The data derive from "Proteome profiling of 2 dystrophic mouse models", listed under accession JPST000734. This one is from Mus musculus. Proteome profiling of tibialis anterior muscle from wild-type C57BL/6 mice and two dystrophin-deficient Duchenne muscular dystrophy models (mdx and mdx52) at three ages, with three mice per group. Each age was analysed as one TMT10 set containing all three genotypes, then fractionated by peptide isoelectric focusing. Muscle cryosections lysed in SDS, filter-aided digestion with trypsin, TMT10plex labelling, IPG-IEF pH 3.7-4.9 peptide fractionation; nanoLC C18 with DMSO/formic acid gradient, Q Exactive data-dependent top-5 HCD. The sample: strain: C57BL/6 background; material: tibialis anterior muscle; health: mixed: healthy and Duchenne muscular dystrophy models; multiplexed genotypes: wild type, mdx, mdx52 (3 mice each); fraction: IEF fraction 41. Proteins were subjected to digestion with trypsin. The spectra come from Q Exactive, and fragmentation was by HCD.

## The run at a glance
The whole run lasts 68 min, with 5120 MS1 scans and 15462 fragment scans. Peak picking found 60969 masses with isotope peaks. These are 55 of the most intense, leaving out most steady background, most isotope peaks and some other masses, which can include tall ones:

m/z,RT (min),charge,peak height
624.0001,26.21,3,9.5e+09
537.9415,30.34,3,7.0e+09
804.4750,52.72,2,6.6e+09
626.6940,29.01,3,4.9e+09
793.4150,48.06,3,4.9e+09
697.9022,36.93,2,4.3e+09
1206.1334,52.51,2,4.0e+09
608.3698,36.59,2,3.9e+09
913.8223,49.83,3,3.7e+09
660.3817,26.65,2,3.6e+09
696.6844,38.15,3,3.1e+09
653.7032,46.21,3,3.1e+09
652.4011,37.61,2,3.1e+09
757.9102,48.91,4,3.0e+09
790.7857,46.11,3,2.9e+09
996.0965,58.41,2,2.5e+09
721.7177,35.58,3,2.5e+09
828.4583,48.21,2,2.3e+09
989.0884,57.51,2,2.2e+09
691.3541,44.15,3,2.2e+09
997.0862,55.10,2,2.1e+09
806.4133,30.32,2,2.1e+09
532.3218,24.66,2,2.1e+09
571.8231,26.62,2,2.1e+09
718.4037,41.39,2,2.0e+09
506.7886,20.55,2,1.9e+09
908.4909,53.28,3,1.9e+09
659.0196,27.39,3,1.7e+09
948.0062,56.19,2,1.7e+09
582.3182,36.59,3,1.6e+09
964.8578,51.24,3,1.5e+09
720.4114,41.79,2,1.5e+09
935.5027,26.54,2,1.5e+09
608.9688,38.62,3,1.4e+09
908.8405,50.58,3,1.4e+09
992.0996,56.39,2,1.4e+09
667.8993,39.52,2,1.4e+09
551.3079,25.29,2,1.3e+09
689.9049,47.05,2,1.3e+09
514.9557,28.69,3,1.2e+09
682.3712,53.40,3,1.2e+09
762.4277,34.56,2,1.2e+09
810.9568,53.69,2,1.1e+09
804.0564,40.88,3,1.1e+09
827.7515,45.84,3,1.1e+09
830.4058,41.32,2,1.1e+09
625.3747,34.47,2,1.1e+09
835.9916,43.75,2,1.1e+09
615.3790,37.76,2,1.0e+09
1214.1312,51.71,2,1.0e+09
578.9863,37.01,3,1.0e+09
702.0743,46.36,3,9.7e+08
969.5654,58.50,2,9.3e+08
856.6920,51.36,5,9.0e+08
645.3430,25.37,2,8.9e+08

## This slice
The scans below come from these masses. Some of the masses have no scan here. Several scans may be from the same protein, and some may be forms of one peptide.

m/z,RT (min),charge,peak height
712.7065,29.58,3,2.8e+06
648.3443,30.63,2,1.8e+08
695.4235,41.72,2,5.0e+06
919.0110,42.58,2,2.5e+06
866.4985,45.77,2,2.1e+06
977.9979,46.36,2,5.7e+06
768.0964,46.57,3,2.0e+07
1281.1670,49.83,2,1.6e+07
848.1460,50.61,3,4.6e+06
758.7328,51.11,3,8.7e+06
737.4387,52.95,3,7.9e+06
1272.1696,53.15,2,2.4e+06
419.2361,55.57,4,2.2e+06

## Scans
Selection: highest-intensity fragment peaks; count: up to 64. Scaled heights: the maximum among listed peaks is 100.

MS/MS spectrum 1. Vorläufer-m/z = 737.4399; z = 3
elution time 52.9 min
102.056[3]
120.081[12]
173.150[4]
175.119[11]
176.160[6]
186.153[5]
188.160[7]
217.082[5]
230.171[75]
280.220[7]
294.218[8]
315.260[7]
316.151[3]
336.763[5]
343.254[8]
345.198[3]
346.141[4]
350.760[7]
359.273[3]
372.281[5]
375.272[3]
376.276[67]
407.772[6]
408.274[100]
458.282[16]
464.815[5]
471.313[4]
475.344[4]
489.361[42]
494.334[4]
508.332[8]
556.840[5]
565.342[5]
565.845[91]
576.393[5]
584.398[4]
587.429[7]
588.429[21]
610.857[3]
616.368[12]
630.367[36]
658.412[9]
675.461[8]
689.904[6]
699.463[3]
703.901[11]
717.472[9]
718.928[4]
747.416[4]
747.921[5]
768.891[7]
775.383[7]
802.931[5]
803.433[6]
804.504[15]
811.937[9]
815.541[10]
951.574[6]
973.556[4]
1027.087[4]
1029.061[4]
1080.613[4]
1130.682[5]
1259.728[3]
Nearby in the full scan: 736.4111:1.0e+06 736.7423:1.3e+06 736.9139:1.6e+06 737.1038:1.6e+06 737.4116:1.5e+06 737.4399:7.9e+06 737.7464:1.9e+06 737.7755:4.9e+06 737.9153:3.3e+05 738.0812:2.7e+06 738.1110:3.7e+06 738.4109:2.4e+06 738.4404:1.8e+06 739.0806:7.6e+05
Ion assignments: 376.28 = y1 | 489.36 = y2 | 588.43 = y3 | 717.47 = y4 | 804.50 = y5 | 951.57 = y6 | 1080.61 = y7 | 587.43 = b1 | 294.22 = b1(2+) | 350.76 = b2(2+) | 815.54 = b3 | 408.27 = b3(2+) | 464.82 = b4(2+) | 508.33 = b5(2+) | 1130.68 = b6 | 565.85 = b6(2+) | 1259.73 = b7 | 630.37 = b7(2+) | 703.90 = b8(2+) | 747.42 = b9(2+) | 811.94 = b10(2+) | 699.46 = y4-H2O | 556.84 = b6-H2O(2+) | 802.93 = b10-H2O(2+) | 217.08 = internal SE | 316.15 = internal DIS | 102.06 = Imm-E | 120.08 = Imm-F | 230.17 = cleaved tag | 747.92 = b9(2+) M+1 | 803.43 = b10-H2O(2+) M+1
Best hit: (+229.16)-K(+229.16)LDISDEFSEVIK(+229.16), probability 90%
Protein: EH domain-containing protein 1 (Ehd1, Q9WVK4) (or a close relative)

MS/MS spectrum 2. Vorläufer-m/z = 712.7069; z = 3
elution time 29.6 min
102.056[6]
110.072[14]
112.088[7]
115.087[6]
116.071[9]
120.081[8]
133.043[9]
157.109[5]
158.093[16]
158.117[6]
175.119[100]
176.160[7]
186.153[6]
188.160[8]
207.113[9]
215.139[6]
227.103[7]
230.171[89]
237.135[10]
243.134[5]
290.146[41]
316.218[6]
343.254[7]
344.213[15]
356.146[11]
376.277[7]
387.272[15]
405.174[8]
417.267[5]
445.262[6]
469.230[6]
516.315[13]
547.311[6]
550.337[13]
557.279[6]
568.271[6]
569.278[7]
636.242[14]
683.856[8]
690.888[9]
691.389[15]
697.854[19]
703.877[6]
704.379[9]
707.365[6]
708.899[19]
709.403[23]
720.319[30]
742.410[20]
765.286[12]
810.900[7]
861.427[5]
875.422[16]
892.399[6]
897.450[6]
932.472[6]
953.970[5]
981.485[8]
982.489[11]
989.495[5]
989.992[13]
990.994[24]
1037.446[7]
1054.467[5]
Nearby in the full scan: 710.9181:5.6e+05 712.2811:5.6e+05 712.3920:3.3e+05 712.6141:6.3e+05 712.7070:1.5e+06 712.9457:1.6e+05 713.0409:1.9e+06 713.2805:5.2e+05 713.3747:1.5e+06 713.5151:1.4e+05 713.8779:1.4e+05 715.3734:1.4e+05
Ion assignments: 175.12 = y1 | 387.27 = y3 | 516.32 = y4 | 742.41 = y6 | 550.34 = y7(2+) | 708.90 = y10(2+) | 344.21 = b1 | 445.26 = b2 | 720.32 = b4 | 1037.45 = b7 | 697.85 = b8(2+) | 810.90 = b10(2+) | 875.42 = b11(2+) | 157.11 = y1-H2O | 158.09 = y1-NH3 | 316.22 = a1 | 417.27 = a2 | 356.15 = internal PEE | 469.23 = internal PEEL | 102.06 = Imm-E | 112.09 = Imm-R-NH3 | 133.04 = Imm-C(cam) | 230.17 = cleaved tag | 709.40 = y10(2+) M+1
Best hit: (+229.16)-NTC(+57.02)N(+0.98)STEK(+229.16)PEELVR, probability 99%
Protein: CapZ-interacting protein (Rcsd1, Q3UZA1)

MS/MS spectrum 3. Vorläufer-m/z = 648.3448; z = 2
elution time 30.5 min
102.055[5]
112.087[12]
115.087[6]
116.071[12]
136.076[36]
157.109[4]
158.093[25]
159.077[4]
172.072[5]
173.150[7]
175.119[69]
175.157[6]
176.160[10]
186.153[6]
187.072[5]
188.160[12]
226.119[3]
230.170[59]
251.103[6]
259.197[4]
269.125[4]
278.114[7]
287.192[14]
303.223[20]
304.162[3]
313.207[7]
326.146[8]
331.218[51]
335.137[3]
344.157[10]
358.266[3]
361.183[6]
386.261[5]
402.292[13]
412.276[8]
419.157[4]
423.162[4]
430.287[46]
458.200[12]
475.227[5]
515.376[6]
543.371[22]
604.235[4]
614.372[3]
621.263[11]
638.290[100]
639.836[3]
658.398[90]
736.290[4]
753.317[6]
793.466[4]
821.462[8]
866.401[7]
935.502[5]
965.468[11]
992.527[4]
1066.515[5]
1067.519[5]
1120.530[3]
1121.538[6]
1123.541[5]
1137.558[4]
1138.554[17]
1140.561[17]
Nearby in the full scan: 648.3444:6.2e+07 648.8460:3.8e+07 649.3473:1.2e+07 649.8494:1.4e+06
Ion assignments: 175.12 = y1 | 304.16 = y2 | 361.18 = y3 | 475.23 = y4 | 638.29 = y5 | 753.32 = y6 | 866.40 = y7 | 965.47 = y8 | 331.22 = b1 | 430.29 = b2 | 543.37 = b3 | 658.40 = b4 | 821.46 = b5 | 935.50 = b6 | 992.53 = b7 | 157.11 = y1-H2O | 158.09 = y1-NH3 | 344.16 = y3-NH3 | 458.20 = y4-NH3 | 621.26 = y5-NH3 | 736.29 = y6-NH3 | 412.28 = b2-H2O | 303.22 = a1 | 402.29 = a2 | 515.38 = a3 | 793.47 = a5 | 639.84 = parent-NH3(2+) | 159.08 = internal GE-CO | 172.07 = internal NG | 187.07 = internal GE | 278.11 = internal YN | 335.14 = internal YNG | 102.06 = Imm-E | 112.09 = Imm-R-NH3 | 136.08 = Imm-Y | 230.17 = cleaved tag
Best hit: (+229.16)-TVIDYNGER, probability 99%
Protein: Protein disulfide-isomerase (P4hb, P09103)

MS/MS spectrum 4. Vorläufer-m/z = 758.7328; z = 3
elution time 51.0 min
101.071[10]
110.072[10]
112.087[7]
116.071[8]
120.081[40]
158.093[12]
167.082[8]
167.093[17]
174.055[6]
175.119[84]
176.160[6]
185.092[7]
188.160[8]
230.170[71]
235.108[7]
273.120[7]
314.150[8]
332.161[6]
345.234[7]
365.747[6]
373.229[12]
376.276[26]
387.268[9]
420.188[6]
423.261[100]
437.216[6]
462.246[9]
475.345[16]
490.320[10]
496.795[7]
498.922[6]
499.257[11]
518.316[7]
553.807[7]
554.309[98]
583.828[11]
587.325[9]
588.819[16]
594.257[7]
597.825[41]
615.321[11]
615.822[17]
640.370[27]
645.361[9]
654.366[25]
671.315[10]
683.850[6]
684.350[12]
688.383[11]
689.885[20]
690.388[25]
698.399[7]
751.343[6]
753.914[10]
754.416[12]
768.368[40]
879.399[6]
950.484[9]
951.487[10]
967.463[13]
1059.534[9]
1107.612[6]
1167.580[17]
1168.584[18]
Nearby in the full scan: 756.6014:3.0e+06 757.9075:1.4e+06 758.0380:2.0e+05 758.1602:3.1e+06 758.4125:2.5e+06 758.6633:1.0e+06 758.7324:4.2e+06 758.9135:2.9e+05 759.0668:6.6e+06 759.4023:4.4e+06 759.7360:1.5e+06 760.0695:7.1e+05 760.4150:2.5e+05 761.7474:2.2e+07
Ion assignments: 175.12 = y1 | 437.22 = y3 | 671.32 = y5 | 768.37 = y6 | 967.46 = y8 | 1167.58 = y10 | 951.49 = y14(2+) | 373.23 = b1 | 365.75 = b2(2+) | 423.26 = b3(2+) | 496.80 = b4(2+) | 1107.61 = b5 | 554.31 = b5(2+) | 597.83 = b6(2+) | 654.37 = b7(2+) | 689.89 = b8(2+) | 753.91 = b9(2+) | 158.09 = y1-NH3 | 273.12 = y2-NH3 | 420.19 = y3-NH3 | 751.34 = y6-NH3 | 879.40 = y7-NH3 | 588.82 = b6-H2O(2+) | 645.36 = b7-H2O(2+) | 345.23 = a1 | 167.08 = internal PS-H2O | 185.09 = internal PS | 235.11 = internal SF | 314.15 = internal PSF-H2O | 332.16 = internal PSF | 594.26 = internal PSFFD | 101.07 = Imm-Q | 112.09 = Imm-R-NH3 | 120.08 = Imm-F | 230.17 = cleaved tag | 690.39 = b8(2+) M+1 | 754.42 = b9(2+) M+1 | 1168.58 = y10 M+1
Best hit: (+229.16)-E(+14.02)K(+229.16)DFDSLAQPSFFDR, probability 90%
Protein: Collagen alpha-2(VI) chain (Col6a2, Q02788)

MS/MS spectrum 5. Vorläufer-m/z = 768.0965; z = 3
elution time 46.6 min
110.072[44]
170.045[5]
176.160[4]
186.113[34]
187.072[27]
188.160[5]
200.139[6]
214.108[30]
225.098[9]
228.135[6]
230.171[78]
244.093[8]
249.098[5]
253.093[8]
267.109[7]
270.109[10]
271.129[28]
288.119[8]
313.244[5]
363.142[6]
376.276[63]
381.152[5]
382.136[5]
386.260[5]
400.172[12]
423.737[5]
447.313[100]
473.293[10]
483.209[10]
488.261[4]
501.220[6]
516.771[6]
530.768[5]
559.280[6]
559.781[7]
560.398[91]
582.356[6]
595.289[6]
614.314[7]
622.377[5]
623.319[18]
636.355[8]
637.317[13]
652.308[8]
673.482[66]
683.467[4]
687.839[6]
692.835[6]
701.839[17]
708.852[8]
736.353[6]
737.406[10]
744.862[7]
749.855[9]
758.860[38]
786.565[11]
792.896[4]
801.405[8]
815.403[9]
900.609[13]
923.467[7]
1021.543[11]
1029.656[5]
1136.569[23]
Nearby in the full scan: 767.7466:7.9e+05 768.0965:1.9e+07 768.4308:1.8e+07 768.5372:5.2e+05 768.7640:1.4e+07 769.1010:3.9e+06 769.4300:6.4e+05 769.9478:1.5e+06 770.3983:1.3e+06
Ion assignments: 376.28 = y1 | 447.31 = y2 | 560.40 = y3 | 673.48 = y4 | 786.57 = y5 | 900.61 = y6 | 1029.66 = y7 | 1021.54 = b6 | 1136.57 = b7 | 637.32 = b8(2+) | 701.84 = b9(2+) | 758.86 = b10(2+) | 815.40 = b11(2+) | 559.78 = b7-H2O(2+) | 692.84 = b9-H2O(2+) | 749.86 = b10-H2O(2+) | 187.07 = internal GE | 200.14 = internal NI-CO | 225.10 = internal DH-CO | 228.14 = internal NI | 244.09 = internal EN | 249.10 = internal HE-H2O | 253.09 = internal DH | 267.11 = internal HE | 270.11 = internal GET-H2O | 288.12 = internal GET | 363.14 = internal HEN-H2O | 381.15 = internal HEN | 382.14 = internal DHE | 110.07 = Imm-H | 230.17 = cleaved tag
Best hit: (+229.16)-LGETYK(+100.02)DHENIIIAK(+229.16), probability 85%; another sequence or form, probability 15%
Protein: Protein disulfide-isomerase (P4hb, P09103)

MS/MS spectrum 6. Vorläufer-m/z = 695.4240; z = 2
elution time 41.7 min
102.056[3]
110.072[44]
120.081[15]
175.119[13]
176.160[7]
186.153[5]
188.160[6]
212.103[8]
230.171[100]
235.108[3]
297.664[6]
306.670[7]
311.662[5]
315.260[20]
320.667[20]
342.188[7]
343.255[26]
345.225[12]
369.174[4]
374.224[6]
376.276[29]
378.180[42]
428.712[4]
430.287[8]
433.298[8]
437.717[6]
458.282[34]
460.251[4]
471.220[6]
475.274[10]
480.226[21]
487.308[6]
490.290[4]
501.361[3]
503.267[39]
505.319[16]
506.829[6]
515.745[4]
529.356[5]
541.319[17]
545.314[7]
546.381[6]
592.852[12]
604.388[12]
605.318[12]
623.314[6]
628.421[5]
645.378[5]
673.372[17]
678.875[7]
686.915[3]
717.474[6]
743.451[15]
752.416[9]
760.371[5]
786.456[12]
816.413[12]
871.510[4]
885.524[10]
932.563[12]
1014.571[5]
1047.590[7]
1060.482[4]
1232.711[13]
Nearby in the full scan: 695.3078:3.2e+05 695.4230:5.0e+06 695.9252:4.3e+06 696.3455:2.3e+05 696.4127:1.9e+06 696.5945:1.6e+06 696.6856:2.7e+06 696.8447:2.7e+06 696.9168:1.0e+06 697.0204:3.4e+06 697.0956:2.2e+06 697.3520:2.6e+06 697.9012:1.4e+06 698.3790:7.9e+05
Ion assignments: 376.28 = y1 | 505.32 = y2 | 604.39 = y3 | 717.47 = y4 | 932.56 = y6 | 1047.59 = y7 | 343.26 = b1 | 458.28 = b2 | 545.31 = b3 | 673.37 = b4 | 786.46 = b5 | 885.52 = b6 | 1014.57 = b7 | 487.31 = y2-H2O | 315.26 = a1 | 430.29 = a2 | 645.38 = a4 | 686.92 = parent-NH3(2+) | 102.06 = Imm-E | 230.17 = cleaved tag
Best hit: (+229.16)-IDSQLVEK(+229.16), probability 99%
Protein: Transcobalamin-2 (Tcn2, O88968)

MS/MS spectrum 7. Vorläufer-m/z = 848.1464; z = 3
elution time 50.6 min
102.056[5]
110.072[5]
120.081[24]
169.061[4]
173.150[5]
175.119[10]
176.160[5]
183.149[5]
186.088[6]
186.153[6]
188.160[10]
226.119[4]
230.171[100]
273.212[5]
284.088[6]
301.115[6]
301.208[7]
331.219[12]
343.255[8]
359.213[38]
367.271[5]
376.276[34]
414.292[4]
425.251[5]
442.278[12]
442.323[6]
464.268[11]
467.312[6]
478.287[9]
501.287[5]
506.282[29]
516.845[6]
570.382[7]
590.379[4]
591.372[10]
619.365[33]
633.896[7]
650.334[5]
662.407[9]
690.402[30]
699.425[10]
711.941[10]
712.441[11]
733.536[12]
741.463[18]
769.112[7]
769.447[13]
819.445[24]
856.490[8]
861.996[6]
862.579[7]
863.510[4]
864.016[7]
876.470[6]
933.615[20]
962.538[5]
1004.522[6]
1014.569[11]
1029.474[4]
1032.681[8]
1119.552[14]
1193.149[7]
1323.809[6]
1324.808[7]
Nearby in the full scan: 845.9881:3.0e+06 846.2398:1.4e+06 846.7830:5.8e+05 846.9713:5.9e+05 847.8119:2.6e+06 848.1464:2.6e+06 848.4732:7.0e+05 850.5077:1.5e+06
Ion assignments: 376.28 = y1 | 733.54 = y2 | 367.27 = y2(2+) | 862.58 = y3 | 933.62 = y4 | 467.31 = y4(2+) | 1032.68 = y5 | 516.85 = y5(2+) | 590.38 = y6(2+) | 633.90 = y7(2+) | 1323.81 = y8 | 662.41 = y8(2+) | 711.94 = y9(2+) | 769.45 = y10(2+) | 862.00 = y12(2+) | 359.21 = b1 | 506.28 = b2 | 619.37 = b3 | 690.40 = b4 | 819.45 = b5 | 876.47 = b6 | 1004.52 = b7 | 1119.55 = b8 | 331.22 = a1 | 478.29 = a2 | 591.37 = a3 | 186.09 = internal GQ | 301.12 = internal GQD | 102.06 = Imm-E | 120.08 = Imm-F | 230.17 = cleaved tag | 712.44 = y9(2+) M+1 | 1324.81 = y8 M+1
Best hit: (+229.16)-EFLAEGQDVGSFVAEK(+229.16)K(+229.16) with an M+1 precursor, probability 99%
Protein: Eukaryotic translation initiation factor 4 gamma 1 (Eif4g1, Q6NZJ6)

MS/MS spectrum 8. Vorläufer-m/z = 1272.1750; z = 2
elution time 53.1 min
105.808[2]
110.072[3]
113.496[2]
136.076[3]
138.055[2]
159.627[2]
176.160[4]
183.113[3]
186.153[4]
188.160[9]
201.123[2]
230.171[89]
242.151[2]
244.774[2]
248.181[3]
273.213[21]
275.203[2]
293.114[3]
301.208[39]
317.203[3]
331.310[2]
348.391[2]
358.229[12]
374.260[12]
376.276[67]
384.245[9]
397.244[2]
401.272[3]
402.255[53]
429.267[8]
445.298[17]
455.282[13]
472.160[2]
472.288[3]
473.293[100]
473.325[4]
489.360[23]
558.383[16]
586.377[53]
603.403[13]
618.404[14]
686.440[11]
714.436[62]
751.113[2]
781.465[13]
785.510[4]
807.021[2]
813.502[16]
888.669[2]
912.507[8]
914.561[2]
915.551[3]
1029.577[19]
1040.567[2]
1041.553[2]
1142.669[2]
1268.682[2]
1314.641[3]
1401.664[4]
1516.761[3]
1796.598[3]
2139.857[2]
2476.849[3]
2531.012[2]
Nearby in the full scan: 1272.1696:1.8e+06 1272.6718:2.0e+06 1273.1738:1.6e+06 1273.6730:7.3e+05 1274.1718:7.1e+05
Ion assignments: 376.28 = y1 | 489.36 = y2 | 618.40 = y3 | 781.47 = y4 | 912.51 = y5 | 1040.57 = y7 | 1314.64 = y10 | 1401.66 = y11 | 301.21 = b1 | 402.26 = b2 | 473.29 = b3 | 586.38 = b4 | 714.44 = b5 | 813.50 = b6 | 914.56 = b7 | 1029.58 = b8 | 1142.67 = b9 | 384.25 = b2-H2O | 455.28 = b3-H2O | 273.21 = a1 | 374.26 = a2 | 445.30 = a3 | 558.38 = a4 | 686.44 = a5 | 785.51 = a6 | 183.11 = internal VT-H2O | 201.12 = internal VT | 242.15 = internal IQ | 293.11 = internal YE | 136.08 = Imm-Y | 230.17 = cleaved tag
Best hit: (+229.16)-ATAIQVTDISGGC(+57.02)GAMYEIK(+229.16), probability 99%
Protein: BolA-like protein 3 (Bola3, Q8CEI1)

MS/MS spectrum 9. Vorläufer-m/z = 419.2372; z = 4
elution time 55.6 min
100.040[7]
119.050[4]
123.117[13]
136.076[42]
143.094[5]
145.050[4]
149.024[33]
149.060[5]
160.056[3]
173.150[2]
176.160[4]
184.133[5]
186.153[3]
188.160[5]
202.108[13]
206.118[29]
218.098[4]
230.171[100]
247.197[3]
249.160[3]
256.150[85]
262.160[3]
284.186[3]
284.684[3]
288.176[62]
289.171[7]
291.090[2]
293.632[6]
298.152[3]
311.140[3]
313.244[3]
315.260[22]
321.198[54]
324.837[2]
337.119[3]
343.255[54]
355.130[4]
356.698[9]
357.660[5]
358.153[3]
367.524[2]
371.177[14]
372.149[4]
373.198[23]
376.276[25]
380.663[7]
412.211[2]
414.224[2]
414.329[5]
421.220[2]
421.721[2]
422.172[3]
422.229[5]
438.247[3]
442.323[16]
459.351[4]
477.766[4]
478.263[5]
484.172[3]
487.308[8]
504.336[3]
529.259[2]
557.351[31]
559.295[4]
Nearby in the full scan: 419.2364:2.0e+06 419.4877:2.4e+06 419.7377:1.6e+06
Ion assignments: 376.28 = y1 | 504.34 = y2 | 421.22 = y5(2+) | 477.77 = y6(2+) | 559.30 = y7(2+) | 343.26 = b1 | 442.32 = b2 | 557.35 = b3 | 487.31 = y2-NH3 | 412.21 = y5-H2O(2+) | 315.26 = a1 | 414.33 = a2 | 136.08 = Imm-Y | 230.17 = cleaved tag | 421.72 = y5(2+) M+1
Best hit: (+229.16)-LVDYLEGIQK(+229.16) plus a calcium ion in place of two protons (+37.947 Da), site not determined, probability 90%
Protein: Cytochrome c oxidase assembly factor 7 (Coa7, Q921H9)

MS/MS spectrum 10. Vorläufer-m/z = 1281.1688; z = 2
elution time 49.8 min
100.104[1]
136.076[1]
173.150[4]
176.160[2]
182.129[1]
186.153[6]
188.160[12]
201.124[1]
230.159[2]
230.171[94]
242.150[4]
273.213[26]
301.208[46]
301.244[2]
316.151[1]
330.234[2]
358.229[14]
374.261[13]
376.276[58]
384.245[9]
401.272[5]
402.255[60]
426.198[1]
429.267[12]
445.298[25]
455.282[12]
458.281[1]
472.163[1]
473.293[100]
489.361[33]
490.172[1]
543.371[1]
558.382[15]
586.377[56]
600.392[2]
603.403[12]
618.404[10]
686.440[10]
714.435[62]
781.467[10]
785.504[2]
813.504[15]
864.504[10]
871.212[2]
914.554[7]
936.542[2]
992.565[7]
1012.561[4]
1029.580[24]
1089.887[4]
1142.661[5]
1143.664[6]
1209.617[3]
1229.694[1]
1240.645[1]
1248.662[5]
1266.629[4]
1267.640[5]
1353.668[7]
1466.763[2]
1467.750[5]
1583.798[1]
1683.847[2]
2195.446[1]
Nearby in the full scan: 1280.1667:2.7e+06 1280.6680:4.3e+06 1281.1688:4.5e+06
Ion assignments: 376.28 = y1 | 489.36 = y2 | 618.40 = y3 | 781.47 = y4 | 301.21 = b1 | 402.26 = b2 | 473.29 = b3 | 586.38 = b4 | 714.44 = b5 | 813.50 = b6 | 914.55 = b7 | 1029.58 = b8 | 1142.66 = b9 | 1229.69 = b10 | 600.39 = y3-H2O | 864.50 = y5-CH4SO | 992.57 = y7-CH4SO | 1209.62 = y9-CH4SO | 1266.63 = y10-CH4SO | 1353.67 = y11-CH4SO | 384.25 = b2-H2O | 455.28 = b3-H2O | 1012.56 = b8-NH3 | 273.21 = a1 | 374.26 = a2 | 445.30 = a3 | 558.38 = a4 | 686.44 = a5 | 785.50 = a6 | 201.12 = internal VT | 242.15 = internal IQ | 316.15 = internal VTD | 136.08 = Imm-Y | 230.17 = cleaved tag | 1143.66 = b9 M+1 | 1267.64 = y10-CH4SO M+1
Best hit: (+229.16)-ATAIQVTDISGGC(+57.02)GAM(+15.99)YEIK(+229.16) with an M+2 precursor, probability 99%
Protein: BolA-like protein 3 (Bola3, Q8CEI1)

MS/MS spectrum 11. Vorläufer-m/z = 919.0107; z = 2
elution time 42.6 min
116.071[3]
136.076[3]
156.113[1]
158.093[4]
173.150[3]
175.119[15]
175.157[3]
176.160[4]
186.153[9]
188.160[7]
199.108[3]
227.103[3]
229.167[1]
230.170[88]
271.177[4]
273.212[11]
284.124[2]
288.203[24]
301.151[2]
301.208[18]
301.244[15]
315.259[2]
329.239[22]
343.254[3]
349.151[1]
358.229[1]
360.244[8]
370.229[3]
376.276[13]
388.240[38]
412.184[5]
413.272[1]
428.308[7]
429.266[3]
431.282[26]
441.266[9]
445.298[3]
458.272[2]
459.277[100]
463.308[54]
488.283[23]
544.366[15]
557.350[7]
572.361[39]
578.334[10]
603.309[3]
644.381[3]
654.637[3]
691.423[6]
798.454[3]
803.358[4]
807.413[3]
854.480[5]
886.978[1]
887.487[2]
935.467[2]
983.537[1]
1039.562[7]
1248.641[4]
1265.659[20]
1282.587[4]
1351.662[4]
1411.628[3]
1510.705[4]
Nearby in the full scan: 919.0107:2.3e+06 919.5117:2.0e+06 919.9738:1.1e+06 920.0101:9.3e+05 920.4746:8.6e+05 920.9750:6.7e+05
Ion assignments: 376.28 = y1 | 463.31 = y2 | 578.33 = y3 | 691.42 = y4 | 854.48 = y5 | 1039.56 = y7 | 1265.66 = y9 | 301.21 = b1 | 388.24 = b2 | 459.28 = b3 | 572.36 = b4 | 798.45 = b6 | 983.54 = b8 | 445.30 = y2-H2O | 1248.64 = y9-NH3 | 370.23 = b2-H2O | 441.27 = b3-H2O | 273.21 = a1 | 360.24 = a2 | 431.28 = a3 | 544.37 = a4 | 199.11 = internal PE-CO | 227.10 = internal PE | 284.12 = internal PEG | 349.15 = internal GQY | 412.18 = internal PEGQ | 136.08 = Imm-Y | 230.17 = cleaved tag
Best hit: (+229.16)-ASAIPEGQYIDSK(+229.16), probability 99%
Protein: Myosin-2 (Myh2, G3UW82)

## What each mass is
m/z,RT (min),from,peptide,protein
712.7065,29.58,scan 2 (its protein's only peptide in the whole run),(+229.16)-NTC(+57.02)N(+0.98)STEK(+229.16)PEELVR,Rcsd1 (rests on one peptide)
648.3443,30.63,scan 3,(+229.16)-TVIDYNGER,P4hb
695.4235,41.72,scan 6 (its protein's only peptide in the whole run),(+229.16)-IDSQLVEK(+229.16),Tcn2 (rests on one peptide)
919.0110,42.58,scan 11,(+229.16)-ASAIPEGQYIDSK(+229.16),Myh2
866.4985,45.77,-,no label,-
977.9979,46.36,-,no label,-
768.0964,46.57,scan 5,(+229.16)-LGETYK(+100.02)DHENIIIAK(+229.16),P4hb
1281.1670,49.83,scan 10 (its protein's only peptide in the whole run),(+229.16)-ATAIQVTDISGGC(+57.02)GAM(+15.99)YEIK(+229.16) with an M+2 precursor,Bola3 (rests on one peptide)
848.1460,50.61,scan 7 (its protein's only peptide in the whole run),(+229.16)-EFLAEGQDVGSFVAEK(+229.16)K(+229.16) with an M+1 precursor,Eif4g1 (rests on one peptide)
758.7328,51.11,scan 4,(+229.16)-E(+14.02)K(+229.16)DFDSLAQPSFFDR,Col6a2
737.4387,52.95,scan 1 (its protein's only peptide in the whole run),(+229.16)-K(+229.16)LDISDEFSEVIK(+229.16),Ehd1 (or a close relative) (rests on one peptide)
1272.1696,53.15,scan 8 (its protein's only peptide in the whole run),(+229.16)-ATAIQVTDISGGC(+57.02)GAMYEIK(+229.16),Bola3 (rests on one peptide)
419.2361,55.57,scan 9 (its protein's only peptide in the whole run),"(+229.16)-LVDYLEGIQK(+229.16) plus a calcium ion in place of two protons (+37.947 Da), site not determined",Coa7 (rests on one peptide)

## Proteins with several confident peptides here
- Scans 3 and 5: 2 peptides of Protein disulfide-isomerase (P4hb, P09103). These scans cover residues 412-426 and 455-463 of its 509 residues.